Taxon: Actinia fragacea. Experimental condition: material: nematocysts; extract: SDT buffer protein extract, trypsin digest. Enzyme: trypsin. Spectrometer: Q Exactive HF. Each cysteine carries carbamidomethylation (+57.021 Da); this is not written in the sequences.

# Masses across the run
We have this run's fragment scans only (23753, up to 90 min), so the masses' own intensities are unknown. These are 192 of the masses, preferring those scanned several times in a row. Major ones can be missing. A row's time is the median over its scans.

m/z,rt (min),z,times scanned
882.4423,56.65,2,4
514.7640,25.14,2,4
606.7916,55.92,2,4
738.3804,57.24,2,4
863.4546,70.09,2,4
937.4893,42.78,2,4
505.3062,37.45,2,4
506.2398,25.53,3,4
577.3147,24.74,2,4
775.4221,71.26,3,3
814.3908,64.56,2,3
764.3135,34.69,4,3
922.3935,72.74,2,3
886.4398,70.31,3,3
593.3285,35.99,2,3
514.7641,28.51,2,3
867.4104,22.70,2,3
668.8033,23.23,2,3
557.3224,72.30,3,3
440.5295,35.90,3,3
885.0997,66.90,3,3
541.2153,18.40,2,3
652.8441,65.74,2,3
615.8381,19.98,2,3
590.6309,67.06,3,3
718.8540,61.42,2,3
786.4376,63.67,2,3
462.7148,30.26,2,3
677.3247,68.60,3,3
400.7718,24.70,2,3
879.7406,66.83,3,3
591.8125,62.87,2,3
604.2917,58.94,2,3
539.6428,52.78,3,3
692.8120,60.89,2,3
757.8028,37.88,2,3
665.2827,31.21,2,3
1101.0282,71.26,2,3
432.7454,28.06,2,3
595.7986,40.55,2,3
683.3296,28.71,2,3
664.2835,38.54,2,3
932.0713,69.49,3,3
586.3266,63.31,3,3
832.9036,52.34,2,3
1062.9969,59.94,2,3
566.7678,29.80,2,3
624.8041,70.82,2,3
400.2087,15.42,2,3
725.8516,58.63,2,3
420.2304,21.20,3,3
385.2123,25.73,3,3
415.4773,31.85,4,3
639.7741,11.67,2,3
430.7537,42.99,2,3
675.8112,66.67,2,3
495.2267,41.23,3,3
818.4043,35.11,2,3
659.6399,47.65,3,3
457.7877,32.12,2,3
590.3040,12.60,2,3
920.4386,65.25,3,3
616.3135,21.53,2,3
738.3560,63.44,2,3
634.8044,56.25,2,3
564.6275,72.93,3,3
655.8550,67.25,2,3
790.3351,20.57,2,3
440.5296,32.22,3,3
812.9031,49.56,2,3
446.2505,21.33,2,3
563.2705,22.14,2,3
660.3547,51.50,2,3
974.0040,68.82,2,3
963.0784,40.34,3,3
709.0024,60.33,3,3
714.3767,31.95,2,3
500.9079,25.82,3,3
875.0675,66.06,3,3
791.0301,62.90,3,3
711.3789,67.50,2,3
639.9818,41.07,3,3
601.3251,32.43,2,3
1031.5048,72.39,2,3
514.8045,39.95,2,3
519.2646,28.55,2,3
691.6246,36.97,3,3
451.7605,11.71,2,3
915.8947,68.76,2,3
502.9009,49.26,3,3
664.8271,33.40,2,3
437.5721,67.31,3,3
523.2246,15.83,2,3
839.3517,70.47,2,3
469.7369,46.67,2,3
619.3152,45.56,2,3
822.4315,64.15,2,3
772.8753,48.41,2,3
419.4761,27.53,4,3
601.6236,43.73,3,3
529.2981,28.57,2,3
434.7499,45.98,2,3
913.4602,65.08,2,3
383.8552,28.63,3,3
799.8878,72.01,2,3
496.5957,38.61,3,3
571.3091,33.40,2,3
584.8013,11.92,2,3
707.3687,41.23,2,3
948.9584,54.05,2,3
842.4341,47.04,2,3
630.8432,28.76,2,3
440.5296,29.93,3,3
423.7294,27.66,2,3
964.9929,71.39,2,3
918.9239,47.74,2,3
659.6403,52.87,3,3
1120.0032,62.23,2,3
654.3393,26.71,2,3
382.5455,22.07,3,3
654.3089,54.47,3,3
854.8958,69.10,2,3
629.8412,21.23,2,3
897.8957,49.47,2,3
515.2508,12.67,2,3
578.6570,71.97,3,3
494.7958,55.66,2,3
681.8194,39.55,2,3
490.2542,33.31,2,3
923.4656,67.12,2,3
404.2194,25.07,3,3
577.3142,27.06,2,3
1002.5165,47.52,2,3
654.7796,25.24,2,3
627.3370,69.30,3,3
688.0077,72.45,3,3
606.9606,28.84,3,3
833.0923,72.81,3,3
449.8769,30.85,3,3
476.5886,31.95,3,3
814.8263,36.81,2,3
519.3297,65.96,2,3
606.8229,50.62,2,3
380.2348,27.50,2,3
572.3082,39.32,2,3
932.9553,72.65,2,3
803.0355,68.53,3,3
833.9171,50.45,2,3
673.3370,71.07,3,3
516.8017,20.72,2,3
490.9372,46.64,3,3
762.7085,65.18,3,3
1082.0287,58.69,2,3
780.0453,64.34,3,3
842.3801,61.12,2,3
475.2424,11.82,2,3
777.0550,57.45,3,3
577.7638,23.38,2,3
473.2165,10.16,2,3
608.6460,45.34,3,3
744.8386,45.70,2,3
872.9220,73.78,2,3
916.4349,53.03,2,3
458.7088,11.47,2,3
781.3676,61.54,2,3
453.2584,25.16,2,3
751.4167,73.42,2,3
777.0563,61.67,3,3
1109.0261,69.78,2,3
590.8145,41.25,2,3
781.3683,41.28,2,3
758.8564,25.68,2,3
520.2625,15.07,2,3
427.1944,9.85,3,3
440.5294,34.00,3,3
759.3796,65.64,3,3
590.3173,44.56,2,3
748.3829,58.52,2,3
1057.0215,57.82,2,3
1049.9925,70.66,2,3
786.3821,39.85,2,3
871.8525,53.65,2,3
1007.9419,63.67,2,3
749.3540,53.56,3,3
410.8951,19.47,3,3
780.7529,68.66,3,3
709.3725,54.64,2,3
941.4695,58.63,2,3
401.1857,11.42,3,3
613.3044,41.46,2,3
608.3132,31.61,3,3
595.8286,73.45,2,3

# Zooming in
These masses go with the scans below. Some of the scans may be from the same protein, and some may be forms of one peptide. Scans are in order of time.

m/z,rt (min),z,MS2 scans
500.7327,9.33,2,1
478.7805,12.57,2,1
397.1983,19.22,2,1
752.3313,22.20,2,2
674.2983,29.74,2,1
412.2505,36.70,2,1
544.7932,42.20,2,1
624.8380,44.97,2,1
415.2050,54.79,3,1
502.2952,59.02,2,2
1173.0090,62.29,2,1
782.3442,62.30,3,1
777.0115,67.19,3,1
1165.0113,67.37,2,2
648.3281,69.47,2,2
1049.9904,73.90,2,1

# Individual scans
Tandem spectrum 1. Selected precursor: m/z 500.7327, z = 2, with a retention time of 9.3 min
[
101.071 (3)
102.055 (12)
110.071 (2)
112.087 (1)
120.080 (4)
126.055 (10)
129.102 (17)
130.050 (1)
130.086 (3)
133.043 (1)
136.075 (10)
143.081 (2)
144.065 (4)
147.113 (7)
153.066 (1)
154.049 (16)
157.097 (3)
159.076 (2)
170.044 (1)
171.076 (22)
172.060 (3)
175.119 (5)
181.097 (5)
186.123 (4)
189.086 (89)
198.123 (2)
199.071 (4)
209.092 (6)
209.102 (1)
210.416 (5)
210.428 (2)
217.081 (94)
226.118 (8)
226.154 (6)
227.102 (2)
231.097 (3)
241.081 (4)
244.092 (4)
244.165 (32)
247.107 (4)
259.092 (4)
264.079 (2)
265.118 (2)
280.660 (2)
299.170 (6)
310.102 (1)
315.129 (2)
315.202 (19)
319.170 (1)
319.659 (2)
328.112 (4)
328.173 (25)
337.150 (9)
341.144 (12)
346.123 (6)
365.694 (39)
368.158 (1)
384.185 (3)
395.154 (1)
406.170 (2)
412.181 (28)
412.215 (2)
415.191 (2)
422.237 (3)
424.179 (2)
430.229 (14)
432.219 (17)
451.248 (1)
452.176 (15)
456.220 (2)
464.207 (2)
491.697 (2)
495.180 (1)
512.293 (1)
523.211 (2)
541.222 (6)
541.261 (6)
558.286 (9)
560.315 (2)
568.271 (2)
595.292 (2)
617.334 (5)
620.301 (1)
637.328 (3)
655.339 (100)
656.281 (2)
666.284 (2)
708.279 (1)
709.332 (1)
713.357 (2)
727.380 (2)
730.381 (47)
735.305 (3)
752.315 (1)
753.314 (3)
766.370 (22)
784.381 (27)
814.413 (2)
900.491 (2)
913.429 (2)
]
Possible peptides:
  SEEPQDAPK (99%)
From: Endoplasmin-like (LOC116304863, A0A6P8IX34, Actinia tenebrosa)
Peaks accounted for:
immonium Q	101.071
immonium E	102.055
y1-H2O	129.102
y1-NH3	130.086
y1	147.113
a2	189.086
internal PQ-CO	198.123
b2-H2O	199.071
internal EP-H2O	209.092
b2	217.081
internal PQ	226.118
y2-H2O	226.154
internal EP	227.102
internal EE-CO	231.097
internal EE-H2O	241.081
internal QD	244.092
y2	244.165
internal EE	259.092
internal QDA	315.129
y3	315.202
y6-H2O++	319.170
y6-NH3++	319.659
b3-H2O	328.112
y6++	328.173
internal PQD	341.144
b3	346.123
y7-NH3++	384.185
internal PQDA	412.181
y4-H2O	412.215
y4	430.229
y5-NH3	541.261
y5	558.286
y6-H2O	637.328
y6	655.339
y7-H2O	766.370
y7	784.381
y8	913.429

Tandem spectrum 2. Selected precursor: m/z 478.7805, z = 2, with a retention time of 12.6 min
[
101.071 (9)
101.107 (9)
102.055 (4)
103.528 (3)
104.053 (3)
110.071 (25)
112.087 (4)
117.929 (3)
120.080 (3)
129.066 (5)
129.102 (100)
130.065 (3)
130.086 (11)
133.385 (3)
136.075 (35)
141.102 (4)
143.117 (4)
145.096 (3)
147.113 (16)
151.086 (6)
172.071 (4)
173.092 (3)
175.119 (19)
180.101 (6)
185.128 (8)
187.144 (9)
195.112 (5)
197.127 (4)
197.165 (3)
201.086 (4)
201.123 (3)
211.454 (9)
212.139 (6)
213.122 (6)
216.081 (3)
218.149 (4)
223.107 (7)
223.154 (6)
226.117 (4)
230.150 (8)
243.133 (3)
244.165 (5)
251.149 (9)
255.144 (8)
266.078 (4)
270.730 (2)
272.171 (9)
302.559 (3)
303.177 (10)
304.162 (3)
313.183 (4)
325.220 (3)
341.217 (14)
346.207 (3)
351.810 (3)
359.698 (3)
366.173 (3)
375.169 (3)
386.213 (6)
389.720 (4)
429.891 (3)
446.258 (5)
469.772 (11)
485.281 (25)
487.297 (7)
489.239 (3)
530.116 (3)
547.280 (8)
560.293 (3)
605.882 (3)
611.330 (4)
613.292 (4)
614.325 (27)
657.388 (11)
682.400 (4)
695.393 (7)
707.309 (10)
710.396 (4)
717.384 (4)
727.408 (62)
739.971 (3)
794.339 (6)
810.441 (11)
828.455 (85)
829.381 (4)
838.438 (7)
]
Possible peptides:
  KTLEVNPR (99%)
From: Endoplasmin-like (LOC116304863, A0A6P8IX34, Actinia tenebrosa)
Peaks accounted for:
a1	101.107
immonium E	102.055
immonium R-NH3	112.087
y1	175.119
b2-H2O	212.139
b2-NH3	213.122
b2	230.150
y2-NH3	255.144
y2	272.171
b3-H2O	325.220
y3	386.213
parent-H2O++	469.772
y4	485.281
y5	614.325
y6	727.408
y7-H2O	810.441
y7	828.455

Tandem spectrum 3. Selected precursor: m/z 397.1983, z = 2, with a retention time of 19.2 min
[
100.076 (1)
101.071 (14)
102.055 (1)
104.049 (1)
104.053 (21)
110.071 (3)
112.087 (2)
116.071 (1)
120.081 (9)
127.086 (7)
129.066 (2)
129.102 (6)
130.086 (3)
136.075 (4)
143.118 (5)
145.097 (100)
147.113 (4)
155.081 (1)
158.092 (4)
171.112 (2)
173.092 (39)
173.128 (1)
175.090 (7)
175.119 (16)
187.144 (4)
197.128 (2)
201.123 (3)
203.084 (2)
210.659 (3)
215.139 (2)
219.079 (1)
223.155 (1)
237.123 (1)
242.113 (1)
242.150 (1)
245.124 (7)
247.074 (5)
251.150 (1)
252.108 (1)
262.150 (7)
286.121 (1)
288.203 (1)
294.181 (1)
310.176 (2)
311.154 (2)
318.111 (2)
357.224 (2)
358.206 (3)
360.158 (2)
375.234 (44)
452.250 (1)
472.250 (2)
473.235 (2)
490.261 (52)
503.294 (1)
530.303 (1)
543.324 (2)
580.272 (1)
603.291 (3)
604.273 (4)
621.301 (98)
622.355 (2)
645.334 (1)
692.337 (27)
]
Possible peptides:
  TAMDLSR (99%)
From: Endoplasmin-like (LOC116304863, A0A6P8IX34, Actinia tenebrosa)
Peaks accounted for:
immonium M	104.053
immonium R-NH3	112.087
a2	145.097
b2-H2O	155.081
y1-NH3	158.092
b2	173.092
internal LS-CO	173.128
internal AM-CO	175.090
y1	175.119
internal LS	201.123
internal AM	203.084
internal MD-CO	219.079
y4-NH3++	237.123
y2-NH3	245.124
internal MD	247.074
y2	262.150
b3-H2O	286.121
y5++	311.154
internal AMD	318.111
y3-H2O	357.224
y3-NH3	358.206
internal MDL	360.158
y3	375.234
y4-H2O	472.250
y4-NH3	473.235
y4	490.261
y5-H2O	603.291
y5-NH3	604.273
y5	621.301
y6	692.337

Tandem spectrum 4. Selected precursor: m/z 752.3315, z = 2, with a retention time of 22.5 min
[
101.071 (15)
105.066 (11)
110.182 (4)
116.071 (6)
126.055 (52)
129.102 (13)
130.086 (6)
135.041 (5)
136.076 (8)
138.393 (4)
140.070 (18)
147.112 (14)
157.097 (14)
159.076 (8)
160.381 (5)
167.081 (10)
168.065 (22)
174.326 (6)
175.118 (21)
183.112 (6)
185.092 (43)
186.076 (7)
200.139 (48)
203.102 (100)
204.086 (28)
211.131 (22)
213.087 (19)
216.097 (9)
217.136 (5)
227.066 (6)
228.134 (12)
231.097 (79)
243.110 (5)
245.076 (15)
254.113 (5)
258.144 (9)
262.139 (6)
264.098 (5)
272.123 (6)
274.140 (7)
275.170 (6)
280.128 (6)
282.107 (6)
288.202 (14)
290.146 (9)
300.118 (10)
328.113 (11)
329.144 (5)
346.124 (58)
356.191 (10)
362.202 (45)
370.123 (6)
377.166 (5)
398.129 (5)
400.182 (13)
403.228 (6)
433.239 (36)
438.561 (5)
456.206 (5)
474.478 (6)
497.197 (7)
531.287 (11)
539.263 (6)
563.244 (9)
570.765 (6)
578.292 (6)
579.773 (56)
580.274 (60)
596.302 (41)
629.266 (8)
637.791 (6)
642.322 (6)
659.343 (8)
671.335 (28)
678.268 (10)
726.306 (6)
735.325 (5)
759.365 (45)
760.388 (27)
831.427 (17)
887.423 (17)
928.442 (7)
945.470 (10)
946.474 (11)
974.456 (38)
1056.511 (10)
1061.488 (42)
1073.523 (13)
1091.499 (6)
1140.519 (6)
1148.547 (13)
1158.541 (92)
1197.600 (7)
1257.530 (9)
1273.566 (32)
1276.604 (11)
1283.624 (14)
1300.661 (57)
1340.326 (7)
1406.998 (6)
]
Possible peptides:
  TEDPSSQYYASQK (99%)
From: Endoplasmin-like (LOC116304863, A0A6P8IX34, Actinia tenebrosa)
Peaks accounted for:
immonium Q	101.071
y1-H2O	129.102
y1-NH3	130.086
immonium Y	136.076
y1	147.112
internal PS-CO	157.097
internal AS	159.076
internal PS-H2O	167.081
internal PS	185.092
a2	203.102
b2-H2O	213.087
internal SQ	216.097
internal ED-H2O	227.066
b2	231.097
internal ED	245.076
internal PSS-H2O	254.113
y2-NH3	258.144
internal PSS	272.123
y2	275.170
internal DPS-H2O	282.107
internal DPS	300.118
b3-H2O	328.113
b3	346.124
y3	362.202
internal PSSQ	400.182
y4	433.239
internal PSSQY	563.244
y10-H2O++	570.765
y5-H2O	578.292
y10++	579.773
y10++ isotope	580.274
y5	596.302
internal PSSQYY	726.306
y6	759.365
y7	887.423
y8	974.456
y9	1061.488
y10-H2O	1140.519
y10	1158.541
y11	1273.566

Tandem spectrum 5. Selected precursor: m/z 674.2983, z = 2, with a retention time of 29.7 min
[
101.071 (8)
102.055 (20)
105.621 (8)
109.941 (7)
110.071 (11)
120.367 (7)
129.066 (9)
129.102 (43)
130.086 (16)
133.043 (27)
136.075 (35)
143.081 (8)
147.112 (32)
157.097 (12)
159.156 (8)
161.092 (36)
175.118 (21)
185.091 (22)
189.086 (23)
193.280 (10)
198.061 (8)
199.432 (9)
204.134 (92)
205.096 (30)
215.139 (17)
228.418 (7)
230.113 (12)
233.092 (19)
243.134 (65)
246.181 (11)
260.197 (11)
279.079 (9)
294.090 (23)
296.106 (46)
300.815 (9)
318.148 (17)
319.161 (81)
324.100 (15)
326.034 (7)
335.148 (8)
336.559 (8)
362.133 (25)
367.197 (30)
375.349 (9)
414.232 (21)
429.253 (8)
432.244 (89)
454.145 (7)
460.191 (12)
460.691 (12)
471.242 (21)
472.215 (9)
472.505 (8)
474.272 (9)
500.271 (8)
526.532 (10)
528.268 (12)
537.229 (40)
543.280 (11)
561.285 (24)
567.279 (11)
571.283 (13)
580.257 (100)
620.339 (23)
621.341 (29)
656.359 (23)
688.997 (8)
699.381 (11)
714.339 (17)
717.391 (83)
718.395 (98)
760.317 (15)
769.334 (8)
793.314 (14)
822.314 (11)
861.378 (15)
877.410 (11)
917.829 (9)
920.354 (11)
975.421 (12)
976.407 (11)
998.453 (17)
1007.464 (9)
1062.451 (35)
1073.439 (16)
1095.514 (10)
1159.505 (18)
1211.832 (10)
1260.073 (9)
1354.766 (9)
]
Possible peptides:
  TSPSNMFSEYGK (99%)
From: Endoplasmin-like (LOC116304863, A0A6P8IX34, Actinia tenebrosa)
Peaks accounted for:
immonium E	102.055
y1-H2O	129.102
y1-NH3	130.086
immonium Y	136.075
y1	147.112
a2	161.092
b2	189.086
y2	204.134
y3	367.197
y10++	580.257
y7	861.378
y8	975.421
y9	1062.451
y10	1159.505

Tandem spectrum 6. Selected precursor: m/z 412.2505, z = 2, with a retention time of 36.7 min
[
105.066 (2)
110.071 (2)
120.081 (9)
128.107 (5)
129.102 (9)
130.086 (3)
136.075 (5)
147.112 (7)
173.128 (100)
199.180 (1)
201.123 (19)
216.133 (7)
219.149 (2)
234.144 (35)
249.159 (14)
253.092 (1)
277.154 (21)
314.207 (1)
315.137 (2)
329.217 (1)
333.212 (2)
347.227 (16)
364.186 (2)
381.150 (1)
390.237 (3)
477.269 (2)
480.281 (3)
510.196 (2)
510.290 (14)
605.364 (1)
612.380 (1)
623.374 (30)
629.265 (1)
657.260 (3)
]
Possible peptides:
  SILYISK (90%)
From: Endoplasmin-like (LOC116304863, A0A6P8IX34, Actinia tenebrosa)
Peaks accounted for:
y1-H2O	129.102
y1-NH3	130.086
immonium Y	136.075
y1	147.112
a2	173.128
b2	201.123
y2-H2O	216.133
y2	234.144
internal LY-CO	249.159
internal LY	277.154
b3	314.207
y3-H2O	329.217
y3	347.227
internal YIS	364.186
internal ILY	390.237
b4	477.269
y4	510.290
y5-H2O	605.364
y5	623.374

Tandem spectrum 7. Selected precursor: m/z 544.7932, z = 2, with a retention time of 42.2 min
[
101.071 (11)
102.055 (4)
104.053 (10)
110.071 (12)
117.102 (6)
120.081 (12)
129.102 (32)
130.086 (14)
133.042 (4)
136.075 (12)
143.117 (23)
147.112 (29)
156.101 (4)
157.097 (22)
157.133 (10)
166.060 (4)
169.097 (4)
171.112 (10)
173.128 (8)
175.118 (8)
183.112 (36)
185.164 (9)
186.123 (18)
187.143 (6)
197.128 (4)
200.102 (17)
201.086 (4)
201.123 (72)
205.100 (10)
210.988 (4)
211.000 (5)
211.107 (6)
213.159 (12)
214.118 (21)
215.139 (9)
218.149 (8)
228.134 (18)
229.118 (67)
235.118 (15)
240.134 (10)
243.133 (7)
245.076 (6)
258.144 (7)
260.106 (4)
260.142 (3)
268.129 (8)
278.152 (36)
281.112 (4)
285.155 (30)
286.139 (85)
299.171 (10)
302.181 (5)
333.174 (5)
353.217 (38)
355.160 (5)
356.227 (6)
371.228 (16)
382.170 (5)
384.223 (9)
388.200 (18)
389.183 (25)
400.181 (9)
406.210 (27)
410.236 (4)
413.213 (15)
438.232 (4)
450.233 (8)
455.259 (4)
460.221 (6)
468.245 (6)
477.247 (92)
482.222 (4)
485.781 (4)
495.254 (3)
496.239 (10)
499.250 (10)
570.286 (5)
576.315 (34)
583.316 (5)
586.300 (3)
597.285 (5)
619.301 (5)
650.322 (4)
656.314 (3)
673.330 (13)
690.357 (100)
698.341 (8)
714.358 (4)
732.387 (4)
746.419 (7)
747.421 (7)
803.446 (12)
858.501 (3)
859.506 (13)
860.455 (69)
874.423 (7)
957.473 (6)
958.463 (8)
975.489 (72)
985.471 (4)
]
Possible peptides:
  LDGLNVAQMK (99%)
From: Endoplasmin-like (LOC116304863, A0A6P8IX34, Actinia tenebrosa)
Peaks accounted for:
immonium Q	101.071
immonium M	104.053
y1-H2O	129.102
y1-NH3	130.086
internal GL-CO	143.117
y1	147.112
internal GL	171.112
internal NV-CO	186.123
internal AQ	200.102
a2	201.123
b2-H2O	211.107
internal NV	214.118
internal LN	228.134
b2	229.118
a3	258.144
internal QM	260.106
y2-H2O	260.142
b3-H2O	268.129
y2	278.152
internal GLN	285.155
b3	286.139
internal VAQ	299.171
internal GLNV	384.223
y3-H2O	388.200
y3-NH3	389.183
internal DGLN	400.181
y3	406.210
internal NVAQ	413.213
y4-NH3	460.221
y4	477.247
b5-H2O	495.254
b5-NH3	496.239
y5	576.315
y6-NH3	673.330
y6	690.357
y7	803.446
y8	860.455
y9-H2O	957.473
y9-NH3	958.463
y9	975.489

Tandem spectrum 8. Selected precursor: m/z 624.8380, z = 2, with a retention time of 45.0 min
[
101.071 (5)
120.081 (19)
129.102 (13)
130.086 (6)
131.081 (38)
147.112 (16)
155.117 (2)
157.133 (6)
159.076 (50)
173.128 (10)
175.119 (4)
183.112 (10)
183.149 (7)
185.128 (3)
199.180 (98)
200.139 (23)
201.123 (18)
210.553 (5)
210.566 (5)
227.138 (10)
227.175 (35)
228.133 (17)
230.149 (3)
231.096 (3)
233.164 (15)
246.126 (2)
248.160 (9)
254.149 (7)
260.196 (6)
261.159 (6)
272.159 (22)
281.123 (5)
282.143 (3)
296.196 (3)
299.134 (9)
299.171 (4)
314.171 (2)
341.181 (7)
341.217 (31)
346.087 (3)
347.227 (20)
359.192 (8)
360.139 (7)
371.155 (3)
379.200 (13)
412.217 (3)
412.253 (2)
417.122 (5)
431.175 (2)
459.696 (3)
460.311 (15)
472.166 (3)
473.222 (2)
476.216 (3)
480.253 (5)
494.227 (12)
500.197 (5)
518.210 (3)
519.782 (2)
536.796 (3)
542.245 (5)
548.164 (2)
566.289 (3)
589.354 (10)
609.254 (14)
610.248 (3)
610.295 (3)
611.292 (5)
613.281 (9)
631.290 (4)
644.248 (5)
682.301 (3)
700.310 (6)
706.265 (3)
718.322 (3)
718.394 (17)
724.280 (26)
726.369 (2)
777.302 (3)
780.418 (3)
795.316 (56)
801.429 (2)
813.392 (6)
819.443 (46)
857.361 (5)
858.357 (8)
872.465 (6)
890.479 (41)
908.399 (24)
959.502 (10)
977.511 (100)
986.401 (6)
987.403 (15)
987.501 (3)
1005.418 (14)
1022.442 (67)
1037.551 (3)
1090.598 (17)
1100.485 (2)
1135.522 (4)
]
Possible peptides:
  SALSATEELSIK (99%)
From: Endoplasmin-like (LOC116304863, A0A6P8IX34, Actinia tenebrosa)
Peaks accounted for:
y1-H2O	129.102
y1-NH3	130.086
a2	131.081
y1	147.112
b2	159.076
b3-H2O	254.149
y2	260.196
b3	272.159
b4-H2O	341.181
y3	347.227
b4	359.192
internal TEE	360.139
b5-H2O	412.217
internal ATEE	431.175
y4	460.311
internal TEEL	473.222
y9-H2O++	480.253
y10-H2O++	536.796
y5	589.354
y6	718.394
y7-H2O	801.429
y7	819.443
y8-H2O	872.465
y8	890.479
y9-H2O	959.502
y9	977.511
y10	1090.598
Further peaks fit a co-eluting peptide: LINLADDDMTK, 2+, precursor 624.81. Ions: b2 227.175, y2 248.160, b3 341.217, y3 379.200, y4 494.227, y5 609.254, y6 724.280, y7 795.316, y8 908.399, y9 1022.442, y10 1135.522

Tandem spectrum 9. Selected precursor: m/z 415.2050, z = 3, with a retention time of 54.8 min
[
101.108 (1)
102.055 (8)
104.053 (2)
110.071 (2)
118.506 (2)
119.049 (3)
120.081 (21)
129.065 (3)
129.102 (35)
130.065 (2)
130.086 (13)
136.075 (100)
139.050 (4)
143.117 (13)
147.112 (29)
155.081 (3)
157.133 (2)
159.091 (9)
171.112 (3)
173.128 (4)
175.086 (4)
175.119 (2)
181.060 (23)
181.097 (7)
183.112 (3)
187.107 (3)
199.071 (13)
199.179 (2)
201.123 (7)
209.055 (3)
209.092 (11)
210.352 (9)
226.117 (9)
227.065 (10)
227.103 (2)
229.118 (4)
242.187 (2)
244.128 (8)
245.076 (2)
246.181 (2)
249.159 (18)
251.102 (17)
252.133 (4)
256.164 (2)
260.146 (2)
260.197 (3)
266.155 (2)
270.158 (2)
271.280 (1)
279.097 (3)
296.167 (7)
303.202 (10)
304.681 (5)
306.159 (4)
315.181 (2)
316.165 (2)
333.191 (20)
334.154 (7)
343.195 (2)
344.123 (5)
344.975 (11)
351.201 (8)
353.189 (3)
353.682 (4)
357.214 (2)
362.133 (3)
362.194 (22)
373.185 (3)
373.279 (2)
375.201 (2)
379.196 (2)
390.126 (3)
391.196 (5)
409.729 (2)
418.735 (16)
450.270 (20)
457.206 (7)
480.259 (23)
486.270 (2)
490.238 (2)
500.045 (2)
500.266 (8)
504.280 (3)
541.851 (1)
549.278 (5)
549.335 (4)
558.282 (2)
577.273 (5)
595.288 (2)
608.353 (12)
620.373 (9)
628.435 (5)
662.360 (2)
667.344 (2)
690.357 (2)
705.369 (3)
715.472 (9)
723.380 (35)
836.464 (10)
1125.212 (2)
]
Possible peptides:
  EDYIDKFWK (99%)
From: Endoplasmin-like (LOC116304863, A0A6P8IX34, Actinia tenebrosa)
Peaks accounted for:
immonium K	101.108
a1	102.055
immonium F	120.081
y1-H2O	129.102
y1-NH3	130.086
immonium Y	136.075
y1	147.112
immonium W	159.091
internal ID-CO	201.123
b2-H2O	227.065
internal ID	229.118
internal DK	244.128
b2	245.076
internal DY-CO	251.102
internal DY	279.097
y4-NH3++	296.167
y4++	304.681
internal FW-CO	306.159
y2-H2O	315.181
y2-NH3	316.165
y2	333.191
internal FW	334.154
y5-H2O++	353.189
y5-NH3++	353.682
internal IDK	357.214
y5++	362.194
b3-H2O	390.126
internal DKF	391.196
y6-H2O++	409.729
y6++	418.735
y3	480.259
y7++	500.266
internal IDKF	504.280
internal DKFW	577.273
y4	608.353
y5-H2O	705.369
y5	723.380
y6	836.464

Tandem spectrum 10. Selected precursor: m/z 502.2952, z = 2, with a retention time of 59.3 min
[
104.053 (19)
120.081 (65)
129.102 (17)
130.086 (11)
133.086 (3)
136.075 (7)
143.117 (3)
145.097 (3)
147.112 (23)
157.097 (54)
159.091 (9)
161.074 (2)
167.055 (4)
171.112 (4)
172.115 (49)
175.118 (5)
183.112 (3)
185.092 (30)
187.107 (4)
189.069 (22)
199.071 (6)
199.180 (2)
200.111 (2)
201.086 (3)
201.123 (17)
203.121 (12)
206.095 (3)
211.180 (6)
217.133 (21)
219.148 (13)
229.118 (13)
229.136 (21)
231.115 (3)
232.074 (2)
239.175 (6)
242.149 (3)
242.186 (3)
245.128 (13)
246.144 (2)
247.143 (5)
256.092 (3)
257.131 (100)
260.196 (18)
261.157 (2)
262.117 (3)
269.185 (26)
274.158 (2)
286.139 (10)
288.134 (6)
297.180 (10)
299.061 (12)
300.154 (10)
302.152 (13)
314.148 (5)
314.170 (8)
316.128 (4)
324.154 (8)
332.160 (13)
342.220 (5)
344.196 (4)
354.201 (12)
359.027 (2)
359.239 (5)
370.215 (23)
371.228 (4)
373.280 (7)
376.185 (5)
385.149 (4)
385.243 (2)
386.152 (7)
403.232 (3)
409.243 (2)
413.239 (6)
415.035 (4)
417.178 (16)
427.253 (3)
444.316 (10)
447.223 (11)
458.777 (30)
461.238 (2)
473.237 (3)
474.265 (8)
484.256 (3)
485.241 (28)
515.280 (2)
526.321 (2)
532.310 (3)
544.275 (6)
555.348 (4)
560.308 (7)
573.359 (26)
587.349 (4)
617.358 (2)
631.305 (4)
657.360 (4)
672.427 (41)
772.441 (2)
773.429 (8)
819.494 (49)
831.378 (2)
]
Possible peptides:
  SPFVEALLK (99%)
From: Endoplasmin-like (LOC116304863, A0A6P8IX34, Actinia tenebrosa)
Peaks accounted for:
immonium F	120.081
y1-H2O	129.102
y1-NH3	130.086
y1	147.112
a2	157.097
b2	185.092
y2-H2O	242.186
y2	260.196
internal VEA	300.154
b3-H2O	314.148
internal EAL	314.170
b3	332.160
internal PFV	344.196
y3	373.280
internal FVE	376.185
internal VEAL	413.239
internal EALL	427.253
y4	444.316
internal FVEA	447.223
y8++	458.777
internal PFVE	473.237
internal PFVEA	544.275
y5-H2O	555.348
y5	573.359
b6	631.305
internal PFVEAL	657.360
y6	672.427
y7	819.494

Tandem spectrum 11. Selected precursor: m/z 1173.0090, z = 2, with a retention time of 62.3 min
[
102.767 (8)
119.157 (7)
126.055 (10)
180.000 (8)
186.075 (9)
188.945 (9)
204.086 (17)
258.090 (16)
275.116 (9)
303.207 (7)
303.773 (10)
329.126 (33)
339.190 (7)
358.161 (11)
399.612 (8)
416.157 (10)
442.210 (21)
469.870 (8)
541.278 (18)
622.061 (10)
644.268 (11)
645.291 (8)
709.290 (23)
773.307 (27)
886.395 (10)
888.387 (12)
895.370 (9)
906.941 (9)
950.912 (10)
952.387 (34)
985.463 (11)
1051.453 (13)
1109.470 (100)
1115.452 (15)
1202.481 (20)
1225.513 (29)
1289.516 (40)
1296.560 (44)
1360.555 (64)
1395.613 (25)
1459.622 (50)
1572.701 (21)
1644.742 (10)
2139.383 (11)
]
Possible peptides:
  LEDSPCALVASSYGWSGNM[+15.9949]ER (99%)
From: Endoplasmin-like (LOC116304863, A0A6P8IX34, Actinia tenebrosa)
Peaks accounted for:
internal PC	258.090
internal PCA	329.126
b3	358.161
internal SPCA	416.157
internal PCAL	442.210
internal PCALV	541.278
y6-CH4SO	645.291
y6	709.290
b7	773.307
b8	886.395
y8-CH4SO	888.387
y7	895.370
y17++	950.912
y8	952.387
b9	985.463
y9-CH4SO	1051.453
y9	1115.452
y10	1202.481
y11-CH4SO	1225.513
y11	1289.516
y12-CH4SO	1296.560
y12	1360.555
y13-CH4SO	1395.613
y13	1459.622
y14	1572.701

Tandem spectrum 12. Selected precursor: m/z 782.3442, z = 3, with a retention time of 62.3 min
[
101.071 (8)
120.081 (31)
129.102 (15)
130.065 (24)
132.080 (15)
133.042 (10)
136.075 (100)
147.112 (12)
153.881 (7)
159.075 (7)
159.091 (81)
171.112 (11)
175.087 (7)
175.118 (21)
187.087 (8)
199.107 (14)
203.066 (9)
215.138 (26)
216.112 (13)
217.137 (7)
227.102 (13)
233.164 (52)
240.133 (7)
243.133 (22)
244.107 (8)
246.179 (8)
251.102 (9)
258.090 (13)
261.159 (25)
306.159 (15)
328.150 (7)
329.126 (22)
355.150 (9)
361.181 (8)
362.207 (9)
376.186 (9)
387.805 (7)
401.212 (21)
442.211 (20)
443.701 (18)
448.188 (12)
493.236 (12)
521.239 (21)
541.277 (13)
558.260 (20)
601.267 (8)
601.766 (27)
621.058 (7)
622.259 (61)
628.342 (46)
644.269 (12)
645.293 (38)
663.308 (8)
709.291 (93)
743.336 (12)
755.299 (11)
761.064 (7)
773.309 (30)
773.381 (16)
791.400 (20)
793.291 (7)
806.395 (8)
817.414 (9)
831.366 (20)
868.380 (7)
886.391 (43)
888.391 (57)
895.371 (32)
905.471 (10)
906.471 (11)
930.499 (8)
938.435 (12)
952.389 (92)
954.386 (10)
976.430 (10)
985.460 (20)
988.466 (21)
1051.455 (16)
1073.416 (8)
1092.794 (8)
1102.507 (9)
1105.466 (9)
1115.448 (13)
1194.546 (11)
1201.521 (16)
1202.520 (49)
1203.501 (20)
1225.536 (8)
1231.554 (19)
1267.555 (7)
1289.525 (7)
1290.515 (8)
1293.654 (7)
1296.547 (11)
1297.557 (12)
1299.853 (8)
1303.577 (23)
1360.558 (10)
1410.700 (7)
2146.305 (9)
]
Same neutral mass as scan 11, at another charge and at about the same time. The peaks in common include that scan's b8, b9, y6, y7, y8, y9, y11 and y12.
Possible peptides:
  LEDSPCALVASSYGWSGNM[+15.9949]ER (99%)
From: Endoplasmin-like (LOC116304863, A0A6P8IX34, Actinia tenebrosa)
Peaks accounted for:
immonium C(cam)	133.042
immonium Y	136.075
immonium W	159.091
y1	175.118
a2	215.138
b2	243.133
internal PCA	329.126
y6++	355.150
internal PCAL	442.211
y7++	448.188
internal PCALV	541.277
y5-CH4SO	558.260
y5	622.259
y6-CH4SO	645.293
y6	709.291
b7-H2O	755.299
b7	773.309
y7-CH4SO	831.366
b8-H2O	868.380
b8	886.391
y8-CH4SO	888.391
y7	895.371
y8	952.389
b9	985.460
y9-CH4SO	1051.455
y9	1115.448
y11	1289.525
y12-CH4SO	1296.547
y12-CH4SO isotope	1297.557
y12	1360.558

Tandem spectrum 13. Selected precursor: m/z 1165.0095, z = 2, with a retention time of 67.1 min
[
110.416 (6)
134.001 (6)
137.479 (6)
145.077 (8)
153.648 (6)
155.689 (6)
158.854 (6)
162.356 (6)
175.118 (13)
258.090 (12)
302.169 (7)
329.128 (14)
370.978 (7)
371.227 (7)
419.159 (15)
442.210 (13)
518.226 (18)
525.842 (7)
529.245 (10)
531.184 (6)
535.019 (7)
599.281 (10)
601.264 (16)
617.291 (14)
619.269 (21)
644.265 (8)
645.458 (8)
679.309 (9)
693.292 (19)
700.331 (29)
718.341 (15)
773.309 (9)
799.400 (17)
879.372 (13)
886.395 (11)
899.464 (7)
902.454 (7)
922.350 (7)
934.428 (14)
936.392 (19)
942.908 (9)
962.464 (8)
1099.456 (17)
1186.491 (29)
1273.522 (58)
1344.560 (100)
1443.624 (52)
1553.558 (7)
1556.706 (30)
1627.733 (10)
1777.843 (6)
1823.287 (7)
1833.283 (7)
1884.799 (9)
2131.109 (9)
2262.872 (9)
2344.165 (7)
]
Compared with scan 11, this peptide measures about 16.00 Da lighter. The peaks in common include that scan's b7 and b8. Moved by the same mass: scan 11's y6 to 693.292, y7 to 879.372, y8 to 936.392, y9 to 1099.456, y10 to 1186.491.
Possible peptides:
  LEDSPCALVASSYGWSGNMER (99%)
From: Endoplasmin-like (LOC116304863, A0A6P8IX34, Actinia tenebrosa)
Peaks accounted for:
y1	175.118
internal PC	258.090
internal PCA	329.128
internal LVAS	371.227
internal PCAL	442.210
y6	693.292
b7	773.309
y7	879.372
b8	886.395
y8	936.392
y17++	942.908
y9	1099.456
y10	1186.491
y11	1273.522
y12	1344.560
y13	1443.624
y14	1556.706
y15	1627.733
y17	1884.799

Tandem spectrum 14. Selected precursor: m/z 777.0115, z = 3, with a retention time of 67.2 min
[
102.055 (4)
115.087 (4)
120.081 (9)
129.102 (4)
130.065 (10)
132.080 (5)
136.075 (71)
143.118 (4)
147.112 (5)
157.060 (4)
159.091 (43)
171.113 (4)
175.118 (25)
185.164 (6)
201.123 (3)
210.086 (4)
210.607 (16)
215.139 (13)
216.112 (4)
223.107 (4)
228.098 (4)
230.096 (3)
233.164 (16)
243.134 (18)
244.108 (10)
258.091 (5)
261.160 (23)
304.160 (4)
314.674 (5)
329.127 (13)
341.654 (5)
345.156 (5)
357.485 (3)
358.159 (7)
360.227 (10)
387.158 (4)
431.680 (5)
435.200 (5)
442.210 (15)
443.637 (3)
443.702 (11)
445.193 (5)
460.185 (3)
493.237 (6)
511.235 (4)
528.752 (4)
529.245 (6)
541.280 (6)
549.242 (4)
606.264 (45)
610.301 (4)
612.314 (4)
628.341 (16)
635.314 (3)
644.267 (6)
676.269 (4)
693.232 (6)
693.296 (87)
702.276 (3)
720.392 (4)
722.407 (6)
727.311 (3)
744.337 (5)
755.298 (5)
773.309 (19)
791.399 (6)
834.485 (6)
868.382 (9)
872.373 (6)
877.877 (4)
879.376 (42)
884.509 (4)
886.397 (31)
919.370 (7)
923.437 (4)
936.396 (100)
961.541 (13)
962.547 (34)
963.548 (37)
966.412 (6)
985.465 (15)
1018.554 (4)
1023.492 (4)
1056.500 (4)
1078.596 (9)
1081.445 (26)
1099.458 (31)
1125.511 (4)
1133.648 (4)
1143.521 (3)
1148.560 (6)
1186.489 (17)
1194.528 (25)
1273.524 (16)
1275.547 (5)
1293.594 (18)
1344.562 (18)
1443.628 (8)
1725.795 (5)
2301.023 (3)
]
The same neutral mass as scan 13, in a different charge state and at about the same time. Recurring here: that scan's y6, y7, y8, y9, y10, y11, y12 and y13.
Possible peptides:
  LEDSPCALVASSYGWSGNMER (99%)
From: Endoplasmin-like (LOC116304863, A0A6P8IX34, Actinia tenebrosa)
Peaks accounted for:
immonium E	102.055
immonium Y	136.075
internal VA-CO	143.118
immonium W	159.091
internal VA	171.113
y1	175.118
a2	215.139
internal GW-CO	216.112
internal PC-CO	230.096
b2	243.134
internal GW	244.108
internal PC	258.091
y2	304.160
internal PCA	329.127
internal CAL	345.156
b3	358.159
y7-NH3++	431.680
y3	435.200
internal PCAL	442.210
b4	445.193
y8-NH3++	460.185
internal PCALV	541.280
y4	549.242
y5	606.264
internal PCALVA	612.314
y6-NH3	676.269
y6	693.296
b6	702.276
b7-H2O	755.298
b7	773.309
b8-H2O	868.382
y7	879.376
b8	886.397
y8-NH3	919.370
y8	936.396
b9	985.465
b10	1056.500
y9-H2O	1081.445
y9	1099.458
b11-H2O	1125.511
b11	1143.521
y10	1186.489
y11	1273.524
y12	1344.562
y13	1443.628
Further peaks fit a co-eluting peptide: IFVLDESDEMLSR, 2+, precursor 777.38. Ions: b2 261.160, b3 360.227, y5 635.314, y8 966.412, y10 1194.528, y11 1293.594

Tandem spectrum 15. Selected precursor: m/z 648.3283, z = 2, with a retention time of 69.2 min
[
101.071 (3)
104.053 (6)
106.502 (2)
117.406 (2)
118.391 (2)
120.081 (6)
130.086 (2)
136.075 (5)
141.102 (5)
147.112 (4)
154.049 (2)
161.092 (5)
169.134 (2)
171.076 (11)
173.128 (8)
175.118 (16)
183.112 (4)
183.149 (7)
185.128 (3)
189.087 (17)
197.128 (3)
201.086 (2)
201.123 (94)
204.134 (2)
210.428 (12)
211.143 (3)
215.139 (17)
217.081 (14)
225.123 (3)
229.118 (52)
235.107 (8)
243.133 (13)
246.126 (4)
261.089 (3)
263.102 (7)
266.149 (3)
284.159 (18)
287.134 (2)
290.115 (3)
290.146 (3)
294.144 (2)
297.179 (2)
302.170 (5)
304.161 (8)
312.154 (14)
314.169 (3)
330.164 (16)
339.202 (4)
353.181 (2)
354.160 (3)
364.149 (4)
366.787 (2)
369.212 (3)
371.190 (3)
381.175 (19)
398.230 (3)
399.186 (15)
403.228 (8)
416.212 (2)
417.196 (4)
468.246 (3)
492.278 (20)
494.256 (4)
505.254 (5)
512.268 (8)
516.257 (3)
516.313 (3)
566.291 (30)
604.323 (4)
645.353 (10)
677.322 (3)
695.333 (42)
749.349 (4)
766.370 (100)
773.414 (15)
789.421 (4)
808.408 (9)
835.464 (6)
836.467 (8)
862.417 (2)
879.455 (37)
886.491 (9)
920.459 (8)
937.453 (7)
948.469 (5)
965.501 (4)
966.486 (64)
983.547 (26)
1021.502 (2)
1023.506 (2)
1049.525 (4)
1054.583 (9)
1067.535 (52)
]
Possible peptides:
  DLTSLAEYVER (99%)
From: Endoplasmin-like (LOC116304863, A0A6P8IX34, Actinia tenebrosa)
Peaks accounted for:
immonium Y	136.075
internal TS-CO	161.092
internal TS-H2O	171.076
y1	175.118
internal LA	185.128
internal TS	189.087
internal LT-H2O	197.128
internal AE	201.086
a2	201.123
internal LT	215.139
b2	229.118
y2-NH3	287.134
a3	302.170
y2	304.161
b3-H2O	312.154
internal LAE	314.169
b3	330.164
internal AEY	364.149
b4-H2O	399.186
y3	403.228
b4	417.196
b5-H2O	512.268
y4	566.291
y5-H2O	677.322
y5	695.333
y6-NH3	749.349
y6	766.370
y7	879.455
y8-H2O	948.469
y8	966.486
y9-H2O	1049.525
y9	1067.535

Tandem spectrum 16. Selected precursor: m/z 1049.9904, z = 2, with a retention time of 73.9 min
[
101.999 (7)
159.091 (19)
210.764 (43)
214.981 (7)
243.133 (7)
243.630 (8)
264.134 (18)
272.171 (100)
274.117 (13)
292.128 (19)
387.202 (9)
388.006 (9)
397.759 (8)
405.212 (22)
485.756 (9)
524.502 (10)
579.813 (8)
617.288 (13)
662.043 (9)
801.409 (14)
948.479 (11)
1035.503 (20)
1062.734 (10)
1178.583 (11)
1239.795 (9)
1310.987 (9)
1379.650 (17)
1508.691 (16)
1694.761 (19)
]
Possible peptides:
  QYIWESDAASFAITEDPR (99%)
From: Endoplasmin-like (LOC116304863, A0A6P8IX34, Actinia tenebrosa)
Peaks accounted for:
immonium W	159.091
a2	264.134
y2	272.171
b2-H2O	274.117
b2	292.128
y3	387.202
b3	405.212
y5	617.288
y7	801.409
y8	948.479
y9	1035.503
y13	1379.650
y14	1508.691
y15	1694.761

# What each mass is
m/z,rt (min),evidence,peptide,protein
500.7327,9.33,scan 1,SEEPQDAPK,Endoplasmin-like (A0A6P8IX34)
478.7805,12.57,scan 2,KTLEVNPR,Endoplasmin-like (A0A6P8IX34)
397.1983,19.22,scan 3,TAMDLSR,Endoplasmin-like (A0A6P8IX34)
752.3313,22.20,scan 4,TEDPSSQYYASQK,Endoplasmin-like (A0A6P8IX34)
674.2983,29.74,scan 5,TSPSNMFSEYGK,Endoplasmin-like (A0A6P8IX34)
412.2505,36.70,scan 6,SILYISK,Endoplasmin-like (A0A6P8IX34)
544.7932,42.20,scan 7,LDGLNVAQMK,Endoplasmin-like (A0A6P8IX34)
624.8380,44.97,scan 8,SALSATEELSIK,Endoplasmin-like (A0A6P8IX34)
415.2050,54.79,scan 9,EDYIDKFWK,Endoplasmin-like (A0A6P8IX34)
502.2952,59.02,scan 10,SPFVEALLK,Endoplasmin-like (A0A6P8IX34)
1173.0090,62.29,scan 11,LEDSPCALVASSYGWSGNM[+15.9949]ER,Endoplasmin-like (A0A6P8IX34)
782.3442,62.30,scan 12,LEDSPCALVASSYGWSGNM[+15.9949]ER,Endoplasmin-like (A0A6P8IX34)
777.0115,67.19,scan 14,LEDSPCALVASSYGWSGNMER,Endoplasmin-like (A0A6P8IX34)
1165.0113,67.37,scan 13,LEDSPCALVASSYGWSGNMER,Endoplasmin-like (A0A6P8IX34)
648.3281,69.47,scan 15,DLTSLAEYVER,Endoplasmin-like (A0A6P8IX34)
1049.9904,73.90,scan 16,QYIWESDAASFAITEDPR,Endoplasmin-like (A0A6P8IX34)

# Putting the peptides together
- Scans 1, 2, 3, 4, 5, 6, 7, 8, 9, 10, 11, 12, 13, 14, 15 and 16: 13 peptides of Endoplasmin-like (LOC116304863, A0A6P8IX34, Actinia tenebrosa). These scans cover residues 29-37, 65-74, 131-142, 228-245, 422-440, 514-522, 556-566, 588-596, 677-697, 707-727 and 746-752 of its 859 residues.